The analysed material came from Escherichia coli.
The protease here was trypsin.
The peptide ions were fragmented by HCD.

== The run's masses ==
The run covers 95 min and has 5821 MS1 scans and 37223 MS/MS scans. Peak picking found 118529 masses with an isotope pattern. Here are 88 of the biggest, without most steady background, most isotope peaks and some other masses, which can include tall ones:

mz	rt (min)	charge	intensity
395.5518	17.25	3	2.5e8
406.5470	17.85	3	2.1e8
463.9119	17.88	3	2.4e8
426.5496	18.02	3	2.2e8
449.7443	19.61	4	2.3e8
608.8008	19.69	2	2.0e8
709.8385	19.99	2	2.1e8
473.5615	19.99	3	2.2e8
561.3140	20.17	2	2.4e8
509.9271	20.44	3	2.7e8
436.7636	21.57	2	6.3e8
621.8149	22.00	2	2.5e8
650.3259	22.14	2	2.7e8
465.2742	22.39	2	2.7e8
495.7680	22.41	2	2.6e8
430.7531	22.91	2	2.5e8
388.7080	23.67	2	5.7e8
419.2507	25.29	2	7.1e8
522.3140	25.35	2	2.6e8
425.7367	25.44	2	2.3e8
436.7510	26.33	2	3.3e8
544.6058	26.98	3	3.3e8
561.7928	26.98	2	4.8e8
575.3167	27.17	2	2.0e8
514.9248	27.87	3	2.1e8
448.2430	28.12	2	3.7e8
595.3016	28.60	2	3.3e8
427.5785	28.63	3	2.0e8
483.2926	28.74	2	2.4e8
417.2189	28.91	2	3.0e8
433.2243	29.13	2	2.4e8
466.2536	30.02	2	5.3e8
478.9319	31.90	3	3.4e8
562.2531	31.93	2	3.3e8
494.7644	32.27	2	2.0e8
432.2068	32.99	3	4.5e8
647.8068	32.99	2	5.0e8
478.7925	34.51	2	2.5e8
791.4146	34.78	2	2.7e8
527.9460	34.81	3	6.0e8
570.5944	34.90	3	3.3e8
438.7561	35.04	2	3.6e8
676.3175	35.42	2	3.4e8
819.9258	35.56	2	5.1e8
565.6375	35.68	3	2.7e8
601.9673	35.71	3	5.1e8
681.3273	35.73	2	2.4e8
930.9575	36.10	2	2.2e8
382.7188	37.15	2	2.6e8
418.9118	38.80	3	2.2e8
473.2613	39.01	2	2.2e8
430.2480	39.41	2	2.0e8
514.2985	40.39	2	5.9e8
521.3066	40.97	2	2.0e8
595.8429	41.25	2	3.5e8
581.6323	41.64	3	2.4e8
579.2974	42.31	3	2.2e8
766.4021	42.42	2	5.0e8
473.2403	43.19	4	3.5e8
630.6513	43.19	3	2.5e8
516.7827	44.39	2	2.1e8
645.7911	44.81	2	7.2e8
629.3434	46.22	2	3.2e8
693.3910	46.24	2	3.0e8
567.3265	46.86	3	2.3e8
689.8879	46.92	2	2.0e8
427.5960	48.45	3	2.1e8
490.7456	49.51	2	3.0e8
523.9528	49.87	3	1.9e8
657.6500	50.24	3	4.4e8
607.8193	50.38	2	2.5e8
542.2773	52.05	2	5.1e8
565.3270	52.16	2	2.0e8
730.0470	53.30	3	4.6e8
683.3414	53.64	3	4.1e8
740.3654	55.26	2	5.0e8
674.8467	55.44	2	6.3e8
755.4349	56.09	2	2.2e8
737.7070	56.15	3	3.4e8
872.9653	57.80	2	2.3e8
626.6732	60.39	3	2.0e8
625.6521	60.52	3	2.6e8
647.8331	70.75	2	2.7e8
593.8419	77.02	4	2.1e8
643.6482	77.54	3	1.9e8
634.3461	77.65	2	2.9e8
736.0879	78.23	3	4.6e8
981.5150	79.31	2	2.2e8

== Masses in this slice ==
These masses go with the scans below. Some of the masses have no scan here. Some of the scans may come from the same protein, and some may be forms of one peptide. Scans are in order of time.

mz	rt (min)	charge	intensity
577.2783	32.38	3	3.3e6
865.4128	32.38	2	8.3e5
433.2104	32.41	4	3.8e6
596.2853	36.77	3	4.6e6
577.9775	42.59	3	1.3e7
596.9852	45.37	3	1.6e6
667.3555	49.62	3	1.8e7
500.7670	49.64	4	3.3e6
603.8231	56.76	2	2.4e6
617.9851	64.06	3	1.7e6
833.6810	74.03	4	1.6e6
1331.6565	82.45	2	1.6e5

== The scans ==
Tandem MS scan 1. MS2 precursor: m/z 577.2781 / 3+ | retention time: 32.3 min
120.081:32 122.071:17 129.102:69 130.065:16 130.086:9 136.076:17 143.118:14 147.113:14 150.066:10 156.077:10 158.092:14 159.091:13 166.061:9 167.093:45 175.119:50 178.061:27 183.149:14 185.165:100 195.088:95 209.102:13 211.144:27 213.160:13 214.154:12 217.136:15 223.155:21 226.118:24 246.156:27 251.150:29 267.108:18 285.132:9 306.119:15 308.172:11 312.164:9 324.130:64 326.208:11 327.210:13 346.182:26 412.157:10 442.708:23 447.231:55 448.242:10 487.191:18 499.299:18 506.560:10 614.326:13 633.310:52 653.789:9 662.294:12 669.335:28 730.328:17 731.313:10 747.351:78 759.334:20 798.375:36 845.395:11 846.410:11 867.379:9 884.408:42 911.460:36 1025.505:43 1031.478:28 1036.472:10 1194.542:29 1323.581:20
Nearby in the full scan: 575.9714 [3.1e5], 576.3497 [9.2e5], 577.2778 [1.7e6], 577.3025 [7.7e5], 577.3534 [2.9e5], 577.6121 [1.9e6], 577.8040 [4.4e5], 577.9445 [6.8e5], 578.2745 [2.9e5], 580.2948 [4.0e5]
Ranked matches:
1. VIGHEYFHNWTGNR [high, 99%]
Protein: Aminopeptidase N (pepN, P04825)
Identified fragments:
120.081 32 immonium F
122.071 17 unknown
129.102 69 unknown
130.065 16 unknown
130.086 9 unknown
136.076 17 immonium Y
143.118 14 unknown
147.113 14 unknown
150.066 10 unknown
156.077 10 unknown
158.092 14 y1-17
159.091 13 immonium W
166.061 9 unknown
167.093 45 internal-GH-28
175.119 50 y1
178.061 27 unknown
183.149 14 unknown
185.165 100 a2
195.088 95 internal-GH
209.102 13 unknown
211.144 27 unknown
213.160 13 b2
214.154 12 unknown
217.136 15 unknown
223.155 21 unknown
226.118 24 unknown
246.156 27 unknown
251.150 29 unknown
267.108 18 internal-HE
285.132 9 internal-FH
306.119 15 internal-GHE-18
308.172 11 internal-IGH
312.164 9 unknown
324.130 64 internal-GHE
326.208 11 unknown
327.210 13 unknown
346.182 26 y3
412.157 10 unknown
442.708 23 y7(2+)
447.231 55 y4
448.242 10 unknown
487.191 18 internal-GHEY
499.299 18 unknown
506.560 10 y12(3+)
614.326 13 unknown
633.310 52 y5
653.789 9 unknown
662.294 12 y10(2+)
669.335 28 unknown
730.328 17 y6-17
731.313 10 unknown
747.351 78 y6
759.334 20 y12(2+)
798.375 36 unknown
845.395 11 unknown
846.410 11 b7
867.379 9 y7-17
884.408 42 y7
911.460 36 unknown
1025.505 43 unknown
1031.478 28 y8
1036.472 10 unknown
1194.542 29 y9
1323.581 20 y10
Likely interfering peptide: KNIEFFEAR (2+, m/z 577.30): 246.156 = y2, 669.335 = y5, 798.375 = y6, 911.460 = y7, 1025.505 = y8

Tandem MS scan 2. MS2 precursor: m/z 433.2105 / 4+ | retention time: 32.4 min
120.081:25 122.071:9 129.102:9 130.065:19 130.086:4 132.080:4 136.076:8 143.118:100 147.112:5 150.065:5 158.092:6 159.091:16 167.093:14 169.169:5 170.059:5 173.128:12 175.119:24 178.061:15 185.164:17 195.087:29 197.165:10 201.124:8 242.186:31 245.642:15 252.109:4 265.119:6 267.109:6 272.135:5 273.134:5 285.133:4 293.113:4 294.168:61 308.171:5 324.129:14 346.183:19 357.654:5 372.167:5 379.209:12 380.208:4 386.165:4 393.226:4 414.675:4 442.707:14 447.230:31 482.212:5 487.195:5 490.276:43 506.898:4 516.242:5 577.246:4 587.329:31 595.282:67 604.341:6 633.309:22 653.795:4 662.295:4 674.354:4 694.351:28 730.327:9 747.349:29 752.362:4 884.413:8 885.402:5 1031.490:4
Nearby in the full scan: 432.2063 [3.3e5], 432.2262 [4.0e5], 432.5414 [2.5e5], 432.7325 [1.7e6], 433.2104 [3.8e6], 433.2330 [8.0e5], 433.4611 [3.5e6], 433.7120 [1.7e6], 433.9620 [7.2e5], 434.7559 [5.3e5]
The same neutral mass as scan 1, at another charge and at about the same time. The peaks in common include that scan's y3, y4, y5, y6, y7, y7(2+), y8 and y10(2+).
Ranked matches:
1. VIGHEYFHNWTGNR [high, 99%]
Protein: Aminopeptidase N (pepN, P04825)
Identified fragments:
120.081 25 immonium F
122.071 9 unknown
129.102 9 unknown
130.065 19 unknown
130.086 4 unknown
132.080 4 unknown
136.076 8 immonium Y
143.118 100 unknown
147.112 5 unknown
150.065 5 unknown
158.092 6 y1-17
159.091 16 immonium W
167.093 14 unknown
169.169 5 unknown
170.059 5 unknown
173.128 12 unknown
175.119 24 y1
178.061 15 unknown
185.164 17 a2
195.087 29 unknown
197.165 10 unknown
201.124 8 unknown
242.186 31 a3
245.642 15 unknown
252.109 4 unknown
265.119 6 unknown
267.109 6 unknown
272.135 5 y2-17
273.134 5 unknown
285.133 4 unknown
293.113 4 unknown
294.168 61 unknown
308.171 5 internal-IGH
324.129 14 internal-GHE
346.183 19 y3
357.654 5 unknown
372.167 5 unknown
379.209 12 unknown
380.208 4 unknown
386.165 4 unknown
393.226 4 unknown
414.675 4 unknown
442.707 14 y7(2+)
447.230 31 y4
482.212 5 unknown
487.195 5 internal-GHEY
490.276 43 unknown
506.898 4 unknown
516.242 5 y8(2+)
577.246 4 unknown
587.329 31 unknown
595.282 67 unknown
604.341 6 unknown
633.309 22 y5
653.795 4 unknown
662.295 4 y10(2+)
674.354 4 unknown
694.351 28 unknown
730.327 9 y6-17
747.349 29 y6
752.362 4 unknown
884.413 8 y7
885.402 5 unknown
1031.490 4 y8

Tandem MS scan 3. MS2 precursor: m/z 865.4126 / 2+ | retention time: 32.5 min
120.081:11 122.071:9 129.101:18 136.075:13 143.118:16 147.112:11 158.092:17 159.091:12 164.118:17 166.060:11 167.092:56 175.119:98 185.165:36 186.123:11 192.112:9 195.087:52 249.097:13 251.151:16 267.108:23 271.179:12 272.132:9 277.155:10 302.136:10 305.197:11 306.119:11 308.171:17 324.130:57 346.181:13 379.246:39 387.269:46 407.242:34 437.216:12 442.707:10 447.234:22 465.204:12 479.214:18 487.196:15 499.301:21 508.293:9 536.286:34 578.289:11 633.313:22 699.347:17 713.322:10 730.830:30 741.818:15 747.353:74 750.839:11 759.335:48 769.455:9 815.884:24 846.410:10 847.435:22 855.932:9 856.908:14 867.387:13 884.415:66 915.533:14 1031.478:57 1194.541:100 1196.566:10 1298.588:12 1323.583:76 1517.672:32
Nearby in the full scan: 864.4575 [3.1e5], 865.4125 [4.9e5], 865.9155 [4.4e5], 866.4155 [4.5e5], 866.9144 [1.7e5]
The same neutral mass as scan 1, at another charge and at about the same time. Shared peaks include scan 1's y5, y6, y7, y7(2+), y8, y9, y10 and y12(2+).
Ranked matches:
1. VIGHEYFHNWTGNR [high, 99%]
Protein: Aminopeptidase N (pepN, P04825)
Identified fragments:
120.081 11 immonium F
122.071 9 unknown
129.101 18 unknown
136.075 13 immonium Y
143.118 16 unknown
147.112 11 unknown
158.092 17 y1-17
159.091 12 immonium W
164.118 17 unknown
166.060 11 unknown
167.092 56 internal-GH-28
175.119 98 y1
185.165 36 a2
186.123 11 unknown
192.112 9 unknown
195.087 52 internal-GH
249.097 13 internal-HE-18
251.151 16 unknown
267.108 23 internal-HE
271.179 12 unknown
272.132 9 y2-17
277.155 10 unknown
302.136 10 unknown
305.197 11 unknown
306.119 11 internal-GHE-18
308.171 17 internal-IGH
324.130 57 internal-GHE
346.181 13 y3
379.246 39 a4
387.269 46 unknown
407.242 34 b4
437.216 12 internal-IGHE
442.707 10 y7(2+)
447.234 22 y4
465.204 12 unknown
479.214 18 unknown
487.196 15 internal-GHEY
499.301 21 unknown
508.293 9 unknown
536.286 34 b5
578.289 11 unknown
633.313 22 y5
699.347 17 b6
713.322 10 unknown
730.830 30 y11(2+)
741.818 15 unknown
747.353 74 y6
750.839 11 unknown
759.335 48 y12(2+)
769.455 9 unknown
815.884 24 y13(2+)
846.410 10 b7
847.435 22 unknown
855.932 9 unknown
856.908 14 prec-17(2+)
867.387 13 y7-17
884.415 66 y7
915.533 14 unknown
1031.478 57 y8
1194.541 100 y9
1196.566 10 unknown
1298.588 12 unknown
1323.583 76 y10
1517.672 32 y12

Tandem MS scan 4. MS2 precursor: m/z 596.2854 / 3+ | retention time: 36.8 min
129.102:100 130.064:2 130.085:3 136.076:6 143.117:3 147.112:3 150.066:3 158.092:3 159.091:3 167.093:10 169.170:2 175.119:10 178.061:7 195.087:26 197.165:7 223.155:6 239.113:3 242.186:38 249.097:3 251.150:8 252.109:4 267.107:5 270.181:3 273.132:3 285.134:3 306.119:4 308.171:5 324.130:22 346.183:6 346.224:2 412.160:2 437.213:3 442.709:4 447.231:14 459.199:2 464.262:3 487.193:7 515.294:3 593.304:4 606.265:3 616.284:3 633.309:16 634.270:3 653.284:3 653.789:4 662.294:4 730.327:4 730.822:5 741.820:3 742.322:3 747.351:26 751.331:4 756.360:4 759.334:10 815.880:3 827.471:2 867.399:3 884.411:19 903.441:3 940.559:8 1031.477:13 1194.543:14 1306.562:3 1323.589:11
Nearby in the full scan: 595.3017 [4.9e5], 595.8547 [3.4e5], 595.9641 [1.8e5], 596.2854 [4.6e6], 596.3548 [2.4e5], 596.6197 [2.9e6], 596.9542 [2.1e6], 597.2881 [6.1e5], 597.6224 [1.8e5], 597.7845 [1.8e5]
Against scan 2, this peptide measures about 57.02 Da heavier. Recurring here: that scan's y3, y4, y5, y6, y7, y7(2+), y8 and y10(2+).
Ranked matches:
1. (+57.02)-VIGHEYFHNWTGNR [fairly high, 85%]
Protein: Aminopeptidase N (pepN, P04825)
Identified fragments:
129.102 100 a1
130.064 2 unknown
130.085 3 unknown
136.076 6 immonium Y
143.117 3 unknown
147.112 3 unknown
150.066 3 unknown
158.092 3 y1-17
159.091 3 immonium W
167.093 10 internal-GH-28
169.170 2 unknown
175.119 10 y1
178.061 7 unknown
195.087 26 internal-GH
197.165 7 unknown
223.155 6 unknown
239.113 3 internal-HE-28
242.186 38 a2
249.097 3 internal-HE-18
251.150 8 unknown
252.109 4 internal-HN
267.107 5 internal-HE
270.181 3 b2
273.132 3 unknown
285.134 3 internal-FH
306.119 4 internal-GHE-18
308.171 5 internal-IGH
324.130 22 internal-GHE
346.183 6 y3
346.224 2 unknown
412.160 2 unknown
437.213 3 internal-IGHE
442.709 4 y7(2+)
447.231 14 y4
459.199 2 internal-NWTG
464.262 3 b4
487.193 7 internal-GHEY
515.294 3 unknown
593.304 4 b5
606.265 3 unknown
616.284 3 y5-17
633.309 16 y5
634.270 3 unknown
653.284 3 y10-18(2+)
653.789 4 y10-17(2+)
662.294 4 y10(2+)
730.327 4 y6-17
730.822 5 y11(2+)
741.820 3 unknown
742.322 3 unknown
747.351 26 y6
751.331 4 unknown
756.360 4 b6
759.334 10 y12(2+)
815.880 3 y13(2+)
827.471 2 unknown
867.399 3 unknown
884.411 19 y7
903.441 3 b7
940.559 8 unknown
1031.477 13 y8
1194.543 14 y9
1306.562 3 y10-17
1323.589 11 y10

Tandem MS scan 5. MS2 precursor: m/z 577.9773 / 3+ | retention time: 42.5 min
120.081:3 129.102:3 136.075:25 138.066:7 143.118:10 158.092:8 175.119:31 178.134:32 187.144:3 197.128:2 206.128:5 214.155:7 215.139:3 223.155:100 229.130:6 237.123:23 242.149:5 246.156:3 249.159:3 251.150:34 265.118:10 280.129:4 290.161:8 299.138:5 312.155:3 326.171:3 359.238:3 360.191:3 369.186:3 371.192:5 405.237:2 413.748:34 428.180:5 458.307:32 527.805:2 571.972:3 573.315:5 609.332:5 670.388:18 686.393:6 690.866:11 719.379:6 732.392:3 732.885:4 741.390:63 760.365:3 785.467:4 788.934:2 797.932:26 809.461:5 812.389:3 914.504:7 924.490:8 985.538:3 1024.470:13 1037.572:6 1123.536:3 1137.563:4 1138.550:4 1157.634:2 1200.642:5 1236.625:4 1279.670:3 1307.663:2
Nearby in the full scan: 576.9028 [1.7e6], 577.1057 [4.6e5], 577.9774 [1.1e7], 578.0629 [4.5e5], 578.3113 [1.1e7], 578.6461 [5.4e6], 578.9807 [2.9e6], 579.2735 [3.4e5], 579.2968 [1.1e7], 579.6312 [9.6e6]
Ranked matches:
1. HITYYLDRPDVLAR [high, 99%]
Protein: Aminopeptidase N (pepN, P04825)
Identified fragments:
120.081 3 unknown
129.102 3 unknown
136.075 25 immonium Y
138.066 7 unknown
143.118 10 unknown
158.092 8 y1-17
175.119 31 y1
178.134 32 unknown
187.144 3 internal-IT-28
197.128 2 internal-IT-18
206.128 5 unknown
214.155 7 unknown
215.139 3 internal-IT
223.155 100 a2
229.130 6 y2-17
237.123 23 internal-TY-28
242.149 5 unknown
246.156 3 y2
249.159 3 unknown
251.150 34 b2
265.118 10 internal-TY
280.129 4 unknown
290.161 8 unknown
299.138 5 unknown
312.155 3 internal-PDV
326.171 3 unknown
359.238 3 y3
360.191 3 unknown
369.186 3 internal-DRP
371.192 5 unknown
405.237 2 y7-17(2+)
413.748 34 y7(2+)
428.180 5 internal-TYY
458.307 32 y4
527.805 2 y9(2+)
571.972 3 prec-18(3+)
573.315 5 unknown
609.332 5 y10(2+)
670.388 18 y6
686.393 6 unknown
690.866 11 y11(2+)
719.379 6 unknown
732.392 3 y12-18(2+)
732.885 4 unknown
741.390 63 y12(2+)
760.365 3 unknown
785.467 4 unknown
788.934 2 y13-18(2+)
797.932 26 y13(2+)
809.461 5 y7-17
812.389 3 unknown
914.504 7 unknown
924.490 8 y8-17
985.538 3 unknown
1024.470 13 unknown
1037.572 6 y9-17
1123.536 3 unknown
1137.563 4 unknown
1138.550 4 unknown
1157.634 2 unknown
1200.642 5 y10-17
1236.625 4 unknown
1279.670 3 unknown
1307.663 2 unknown

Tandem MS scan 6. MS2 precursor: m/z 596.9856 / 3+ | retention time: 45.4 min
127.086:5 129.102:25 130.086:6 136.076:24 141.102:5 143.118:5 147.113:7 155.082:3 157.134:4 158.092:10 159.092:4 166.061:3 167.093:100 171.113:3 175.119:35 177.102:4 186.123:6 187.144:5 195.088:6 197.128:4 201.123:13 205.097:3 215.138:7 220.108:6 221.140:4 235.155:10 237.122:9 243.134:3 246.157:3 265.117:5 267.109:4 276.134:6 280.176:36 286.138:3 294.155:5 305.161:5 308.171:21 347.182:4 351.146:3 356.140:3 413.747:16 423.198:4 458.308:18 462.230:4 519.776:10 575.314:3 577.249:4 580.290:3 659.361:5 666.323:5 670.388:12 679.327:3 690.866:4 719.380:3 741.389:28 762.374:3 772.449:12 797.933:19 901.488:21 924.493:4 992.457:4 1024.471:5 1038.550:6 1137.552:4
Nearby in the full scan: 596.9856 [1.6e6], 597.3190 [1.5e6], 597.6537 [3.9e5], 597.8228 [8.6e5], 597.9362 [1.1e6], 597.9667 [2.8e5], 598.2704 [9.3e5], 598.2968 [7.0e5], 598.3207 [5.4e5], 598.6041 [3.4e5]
Compared with scan 5, this peptide measures about 57.02 Da heavier. Recurring here: scan 5's y1, y2, y4, y6, y7(2+), y11(2+), y12(2+) and y13(2+). Shifted by that mass: scan 5's b2 to 308.171.
Ranked matches:
1. H(+57.02)ITYYLDRPDVLAR [low, 50%]
2. (+57.02)-HITYYLDRPDVLAR [low, 40%]
Too few site-determining ions to place the modification firmly.
Protein: Aminopeptidase N (pepN, P04825)
Identified fragments, taking the likeliest candidate:
127.086 5 unknown
129.102 25 unknown
130.086 6 unknown
136.076 24 immonium Y
141.102 5 unknown
143.118 5 unknown
147.113 7 unknown
155.082 3 unknown
157.134 4 unknown
158.092 10 y1-17
159.092 4 unknown
166.061 3 unknown
167.093 100 a1
171.113 3 unknown
175.119 35 y1
177.102 4 unknown
186.123 6 unknown
187.144 5 internal-IT-28
195.088 6 unknown
197.128 4 internal-IT-18
201.123 13 unknown
205.097 3 unknown
215.138 7 internal-IT
220.108 6 unknown
221.140 4 unknown
235.155 10 unknown
237.122 9 internal-TY-28
243.134 3 unknown
246.157 3 y2
265.117 5 internal-TY
267.109 4 unknown
276.134 6 unknown
280.176 36 a2
286.138 3 unknown
294.155 5 unknown
305.161 5 unknown
308.171 21 b2
347.182 4 unknown
351.146 3 unknown
356.140 3 unknown
413.747 16 y7(2+)
423.198 4 unknown
458.308 18 y4
462.230 4 unknown
519.776 10 unknown
575.314 3 unknown
577.249 4 unknown
580.290 3 unknown
659.361 5 unknown
666.323 5 b10(2+)
670.388 12 y6
679.327 3 unknown
690.866 4 y11(2+)
719.380 3 unknown
741.389 28 y12(2+)
762.374 3 unknown
772.449 12 unknown
797.933 19 y13(2+)
901.488 21 unknown
924.493 4 y8-17
992.457 4 unknown
1024.471 5 unknown
1038.550 6 unknown
1137.552 4 unknown

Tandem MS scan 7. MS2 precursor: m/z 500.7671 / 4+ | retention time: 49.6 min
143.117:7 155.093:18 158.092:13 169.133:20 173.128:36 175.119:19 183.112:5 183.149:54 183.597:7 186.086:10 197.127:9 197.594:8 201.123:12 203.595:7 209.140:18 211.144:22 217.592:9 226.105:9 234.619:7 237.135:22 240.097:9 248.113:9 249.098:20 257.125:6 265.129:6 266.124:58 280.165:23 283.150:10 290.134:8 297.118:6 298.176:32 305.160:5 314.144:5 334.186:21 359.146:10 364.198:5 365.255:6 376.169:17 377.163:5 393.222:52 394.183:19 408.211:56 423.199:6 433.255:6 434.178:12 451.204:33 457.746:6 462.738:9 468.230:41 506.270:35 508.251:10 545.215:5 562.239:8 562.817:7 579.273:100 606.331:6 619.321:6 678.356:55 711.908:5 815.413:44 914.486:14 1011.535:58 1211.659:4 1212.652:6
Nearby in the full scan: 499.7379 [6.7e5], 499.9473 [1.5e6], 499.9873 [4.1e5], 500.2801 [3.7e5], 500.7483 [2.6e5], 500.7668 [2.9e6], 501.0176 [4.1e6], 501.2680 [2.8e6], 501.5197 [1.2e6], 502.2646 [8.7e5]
Ranked matches:
1. HQQGQPLSLPVHVADAFR [high, 99%]
Protein: Aminopeptidase N (pepN, P04825)
Identified fragments:
143.117 7 unknown
155.093 18 unknown
158.092 13 y1-17
169.133 20 internal-PV-28
173.128 36 internal-LS-28
175.119 19 y1
183.112 5 internal-LS-18
183.149 54 internal-PL-28
183.597 7 unknown
186.086 10 internal-QG
197.127 9 internal-PV
197.594 8 b3(2+)
201.123 12 internal-LS
203.595 7 unknown
209.140 18 internal-VH-28
211.144 22 internal-PL
217.592 9 b4-17(2+)
226.105 9 b4(2+)
234.619 7 unknown
237.135 22 internal-VH
240.097 9 unknown
248.113 9 b2-18
249.098 20 b2-17
257.125 6 internal-QQ
265.129 6 unknown
266.124 58 b2
280.165 23 internal-PLS-18
283.150 10 unknown
290.134 8 b5(2+)
297.118 6 unknown
298.176 32 internal-PLS
305.160 5 y2-17
314.144 5 internal-QQG
334.186 21 internal-PVH
359.146 10 unknown
364.198 5 unknown
365.255 6 unknown
376.169 17 b3-18
377.163 5 unknown
393.222 52 y3
394.183 19 b3
408.211 56 y7(2+)
423.199 6 internal-HVAD
433.255 6 internal-PVHV
434.178 12 b4-17
451.204 33 b4
457.746 6 y8(2+)
462.738 9 unknown
468.230 41 unknown
506.270 35 y9(2+)
508.251 10 y4
545.215 5 unknown
562.239 8 b5-17
562.817 7 y10(2+)
579.273 100 unknown
606.331 6 y11(2+)
619.321 6 internal-PVHVAD
678.356 55 y6
711.908 5 unknown
815.413 44 y7
914.486 14 y8
1011.535 58 y9
1211.659 4 y11
1212.652 6 y11 iso1

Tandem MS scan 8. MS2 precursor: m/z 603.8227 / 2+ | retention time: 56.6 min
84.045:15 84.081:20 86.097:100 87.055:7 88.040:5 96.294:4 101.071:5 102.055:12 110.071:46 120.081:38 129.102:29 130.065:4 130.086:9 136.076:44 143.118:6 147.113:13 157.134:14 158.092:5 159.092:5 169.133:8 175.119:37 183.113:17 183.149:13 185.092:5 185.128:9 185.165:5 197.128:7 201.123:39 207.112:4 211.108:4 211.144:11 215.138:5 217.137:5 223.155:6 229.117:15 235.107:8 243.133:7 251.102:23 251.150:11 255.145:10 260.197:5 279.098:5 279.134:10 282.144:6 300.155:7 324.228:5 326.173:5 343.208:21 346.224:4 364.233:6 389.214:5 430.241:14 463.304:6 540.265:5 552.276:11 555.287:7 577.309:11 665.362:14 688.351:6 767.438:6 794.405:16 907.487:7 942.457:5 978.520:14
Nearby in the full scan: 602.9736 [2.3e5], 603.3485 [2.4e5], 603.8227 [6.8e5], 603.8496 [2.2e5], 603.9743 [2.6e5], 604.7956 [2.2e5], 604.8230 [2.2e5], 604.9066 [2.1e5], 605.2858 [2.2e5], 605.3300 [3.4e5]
Ranked matches:
1. EVALELYVDR [high, 99%]
Protein: Aminopeptidase N (pepN, P04825)
Identified fragments:
84.045 15 immonium E-18
84.081 20 unknown
86.097 100 immonium L/I
87.055 7 unknown
88.040 5 immonium D
96.294 4 unknown
101.071 5 unknown
102.055 12 a1
110.071 46 unknown
120.081 38 unknown
129.102 29 unknown
130.065 4 unknown
130.086 9 unknown
136.076 44 immonium Y
143.118 6 unknown
147.113 13 unknown
157.134 14 internal-AL-28
158.092 5 y1-17
159.092 5 unknown
169.133 8 unknown
175.119 37 y1
183.113 17 unknown
183.149 13 unknown
185.092 5 unknown
185.128 9 internal-AL
185.165 5 unknown
197.128 7 unknown
201.123 39 a2
207.112 4 unknown
211.108 4 b2-18
211.144 11 unknown
215.138 5 internal-LE-28
217.137 5 unknown
223.155 6 unknown
229.117 15 b2
235.107 8 unknown
243.133 7 internal-LE
251.102 23 unknown
251.150 11 unknown
255.145 10 unknown
260.197 5 unknown
279.098 5 unknown
279.134 10 unknown
282.144 6 b3-18
300.155 7 b3
324.228 5 unknown
326.173 5 unknown
343.208 21 unknown
346.224 4 unknown
364.233 6 unknown
389.214 5 y3
430.241 14 unknown
463.304 6 unknown
540.265 5 unknown
552.276 11 y4
555.287 7 unknown
577.309 11 unknown
665.362 14 y5
688.351 6 unknown
767.438 6 unknown
794.405 16 y6
907.487 7 y7
942.457 5 unknown
978.520 14 y8

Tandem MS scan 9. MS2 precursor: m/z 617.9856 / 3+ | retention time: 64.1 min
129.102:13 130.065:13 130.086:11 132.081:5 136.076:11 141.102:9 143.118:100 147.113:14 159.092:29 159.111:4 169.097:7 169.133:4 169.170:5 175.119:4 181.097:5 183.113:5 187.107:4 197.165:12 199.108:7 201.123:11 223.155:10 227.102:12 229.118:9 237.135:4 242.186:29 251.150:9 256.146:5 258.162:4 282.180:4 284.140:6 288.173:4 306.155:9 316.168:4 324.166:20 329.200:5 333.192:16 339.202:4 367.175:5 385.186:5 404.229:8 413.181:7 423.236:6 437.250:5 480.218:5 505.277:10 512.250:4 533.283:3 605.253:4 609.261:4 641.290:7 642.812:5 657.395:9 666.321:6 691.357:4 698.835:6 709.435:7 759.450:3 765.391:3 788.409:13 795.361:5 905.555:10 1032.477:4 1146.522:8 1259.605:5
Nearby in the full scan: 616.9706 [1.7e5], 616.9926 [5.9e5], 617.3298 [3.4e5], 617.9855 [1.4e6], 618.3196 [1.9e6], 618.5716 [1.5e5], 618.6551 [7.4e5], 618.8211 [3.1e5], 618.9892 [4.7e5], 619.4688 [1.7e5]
Ranked matches:
1. (+57.02)-LVSVHINDEPWTAWK [medium, 70%]
Protein: Aminopeptidase N (pepN, P04825), if the peptide is right
Identified fragments:
129.102 13 y1-18
130.065 13 unknown
130.086 11 y1-17
132.081 5 unknown
136.076 11 unknown
141.102 9 unknown
143.118 100 a1
147.113 14 y1
159.092 29 immonium W
159.111 4 internal-VS-28
169.097 7 internal-VS-18
169.133 4 unknown
169.170 5 unknown
175.119 4 unknown
181.097 5 unknown
183.113 5 unknown
187.107 4 internal-VS
197.165 12 unknown
199.108 7 internal-EP-28
201.123 11 unknown
223.155 10 internal-HI-28
227.102 12 internal-EP
229.118 9 unknown
237.135 4 internal-VH
242.186 29 a2
251.150 9 internal-HI
256.146 5 internal-PW-28
258.162 4 unknown
282.180 4 unknown
284.140 6 internal-PW
288.173 4 unknown
306.155 9 internal-SVH-18
316.168 4 y2-17
324.166 20 internal-SVH
329.200 5 unknown
333.192 16 y2
339.202 4 b3-18
367.175 5 internal-PWT-18
385.186 5 internal-PWT
404.229 8 y3
413.181 7 internal-EPW
423.236 6 internal-VSVH
437.250 5 internal-SVHI
480.218 5 internal-HIND
505.277 10 y4
512.250 4 unknown
533.283 3 unknown
605.253 4 unknown
609.261 4 unknown
641.290 7 unknown
642.812 5 unknown
657.395 9 unknown
666.321 6 unknown
691.357 4 y5
698.835 6 y11(2+)
709.435 7 unknown
759.450 3 unknown
765.391 3 unknown
788.409 13 y6
795.361 5 unknown
905.555 10 unknown
1032.477 4 y8
1146.522 8 y9
1259.605 5 y10

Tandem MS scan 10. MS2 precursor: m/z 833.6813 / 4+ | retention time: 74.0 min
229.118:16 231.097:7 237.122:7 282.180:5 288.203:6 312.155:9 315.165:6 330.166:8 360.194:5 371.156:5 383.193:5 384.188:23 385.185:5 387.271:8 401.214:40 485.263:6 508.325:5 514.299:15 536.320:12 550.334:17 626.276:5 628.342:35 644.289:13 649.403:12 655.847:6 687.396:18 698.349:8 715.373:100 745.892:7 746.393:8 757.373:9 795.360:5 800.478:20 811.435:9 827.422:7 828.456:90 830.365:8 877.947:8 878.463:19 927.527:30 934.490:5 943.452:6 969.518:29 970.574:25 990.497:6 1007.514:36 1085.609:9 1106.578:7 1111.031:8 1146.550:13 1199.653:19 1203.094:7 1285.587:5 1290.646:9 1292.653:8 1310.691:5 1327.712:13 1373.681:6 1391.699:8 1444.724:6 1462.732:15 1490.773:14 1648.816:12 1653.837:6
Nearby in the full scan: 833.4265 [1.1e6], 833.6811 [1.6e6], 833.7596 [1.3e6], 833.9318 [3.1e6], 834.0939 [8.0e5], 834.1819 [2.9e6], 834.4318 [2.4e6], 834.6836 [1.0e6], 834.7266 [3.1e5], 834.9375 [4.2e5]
Ranked matches:
1. LVSVHINDEPWTAWKEEEGALVISNLPER [high, 99%]
Protein: Aminopeptidase N (pepN, P04825)
Identified fragments:
229.118 16 unknown
231.097 7 unknown
237.122 7 unknown
282.180 5 b3-18
288.203 6 unknown
312.155 9 unknown
315.165 6 internal-ISN
330.166 8 unknown
360.194 5 unknown
371.156 5 unknown
383.193 5 unknown
384.188 23 y3-17
385.185 5 internal-PWT
387.271 8 unknown
401.214 40 y3
485.263 6 unknown
508.325 5 a5
514.299 15 y4
536.320 12 b5
550.334 17 unknown
626.276 5 unknown
628.342 35 y5
644.289 13 unknown
649.403 12 b6
655.847 6 unknown
687.396 18 unknown
698.349 8 y6-17
715.373 100 y6
745.892 7 unknown
746.393 8 unknown
757.373 9 unknown
795.360 5 unknown
800.478 20 unknown
811.435 9 y7-17
827.422 7 unknown
828.456 90 y7
830.365 8 unknown
877.947 8 unknown
878.463 19 unknown
927.527 30 y8
934.490 5 unknown
943.452 6 unknown
969.518 29 unknown
970.574 25 unknown
990.497 6 b9-17
1007.514 36 b9
1085.609 9 unknown
1106.578 7 unknown
1111.031 8 b19(2+)
1146.550 13 b20(2+)
1199.653 19 unknown
1203.094 7 b21(2+)
1285.587 5 unknown
1290.646 9 b11
1292.653 8 unknown
1310.691 5 unknown
1327.712 13 unknown
1373.681 6 b12-18
1391.699 8 b12
1444.724 6 b13-18
1462.732 15 b13
1490.773 14 unknown
1648.816 12 b14
1653.837 6 unknown
Likely interfering peptide: IDTATELTYYQNDGILHYVIR (3+, m/z 833.42): 229.118 = b2, 288.203 = y2, 330.166 = b3, 387.271 = y3, 550.334 = y4, 687.396 = y5, 800.478 = y6, 1085.609 = y9, 1199.653 = y10, 1327.712 = y11, 1490.773 = y12, 1653.837 = y13

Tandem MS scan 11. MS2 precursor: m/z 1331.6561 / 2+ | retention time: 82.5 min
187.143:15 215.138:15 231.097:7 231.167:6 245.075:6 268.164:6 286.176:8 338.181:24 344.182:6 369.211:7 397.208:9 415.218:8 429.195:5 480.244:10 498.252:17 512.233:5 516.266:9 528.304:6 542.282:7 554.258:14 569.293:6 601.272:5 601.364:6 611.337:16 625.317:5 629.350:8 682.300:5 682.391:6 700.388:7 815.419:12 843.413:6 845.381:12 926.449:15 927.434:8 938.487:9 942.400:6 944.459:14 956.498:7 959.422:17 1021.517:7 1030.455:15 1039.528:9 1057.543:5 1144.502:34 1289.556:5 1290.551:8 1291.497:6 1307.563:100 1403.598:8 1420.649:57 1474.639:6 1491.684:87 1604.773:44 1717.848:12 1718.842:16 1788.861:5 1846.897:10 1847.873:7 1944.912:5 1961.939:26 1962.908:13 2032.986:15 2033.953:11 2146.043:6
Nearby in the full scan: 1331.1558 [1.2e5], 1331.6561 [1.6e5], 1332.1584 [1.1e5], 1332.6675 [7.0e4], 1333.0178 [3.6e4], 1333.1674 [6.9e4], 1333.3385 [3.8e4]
Ranked matches:
1. TLATELADELLAIYNANYQSEYR isolated at M+1 [high, 98%]
Protein: Aminopeptidase N (pepN, P04825)
Identified fragments:
187.143 15 a2
215.138 15 b2
231.097 7 internal-TE
231.167 6 unknown
245.075 6 internal-DE
268.164 6 b3-18
286.176 8 b3
338.181 24 y2
344.182 6 internal-TEL
369.211 7 b4-18
397.208 9 unknown
415.218 8 internal-LATE
429.195 5 internal-ELAD
480.244 10 unknown
498.252 17 b5-18
512.233 5 unknown
516.266 9 b5
528.304 6 unknown
542.282 7 unknown
554.258 14 y4
569.293 6 unknown
601.272 5 unknown
601.364 6 unknown
611.337 16 b6-18
625.317 5 unknown
629.350 8 b6
682.300 5 unknown
682.391 6 unknown
700.388 7 b7
815.419 12 b8
843.413 6 unknown
845.381 12 y6
926.449 15 b9-18
927.434 8 unknown
938.487 9 unknown
942.400 6 y7-17
944.459 14 b9
956.498 7 unknown
959.422 17 y7
1021.517 7 unknown
1030.455 15 y8
1039.528 9 b10-18
1057.543 5 b10
1144.502 34 y9
1289.556 5 y10-18
1290.551 8 y10-17
1291.497 6 unknown
1307.563 100 y10
1403.598 8 unknown
1420.649 57 y11
1474.639 6 unknown
1491.684 87 y12
1604.773 44 y13
1717.848 12 y14
1718.842 16 y14 iso1
1788.861 5 unknown
1846.897 10 y15
1847.873 7 unknown
1944.912 5 y16-17
1961.939 26 y16
1962.908 13 unknown
2032.986 15 unknown
2033.953 11 unknown
2146.043 6 y18

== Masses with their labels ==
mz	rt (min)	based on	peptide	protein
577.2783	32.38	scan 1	VIGHEYFHNWTGNR	pepN
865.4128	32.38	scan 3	VIGHEYFHNWTGNR	pepN
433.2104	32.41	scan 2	VIGHEYFHNWTGNR	pepN
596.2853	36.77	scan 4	(+57.02)-VIGHEYFHNWTGNR	pepN
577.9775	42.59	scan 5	HITYYLDRPDVLAR	pepN
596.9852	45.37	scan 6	H(+57.02)ITYYLDRPDVLAR (site uncertain)	pepN
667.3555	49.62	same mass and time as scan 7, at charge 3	HQQGQPLSLPVHVADAFR	pepN
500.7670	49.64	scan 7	HQQGQPLSLPVHVADAFR	pepN
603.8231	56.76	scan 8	EVALELYVDR	pepN
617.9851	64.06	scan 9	(+57.02)-LVSVHINDEPWTAWK (uncertain)	pepN, if the peptide is right
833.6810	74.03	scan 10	LVSVHINDEPWTAWKEEEGALVISNLPER	pepN
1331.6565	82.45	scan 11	TLATELADELLAIYNANYQSEYR isolated at M+1	pepN

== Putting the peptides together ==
- Scans 1, 2, 3, 4, 5, 6, 7, 8, 10 and 11: 6 peptides of Aminopeptidase N (pepN, P04825). These scans cover residues 61-89, 127-140, 208-217, 294-307, 583-600 and 647-669 of its 870 residues. Scan 9 may belong here too.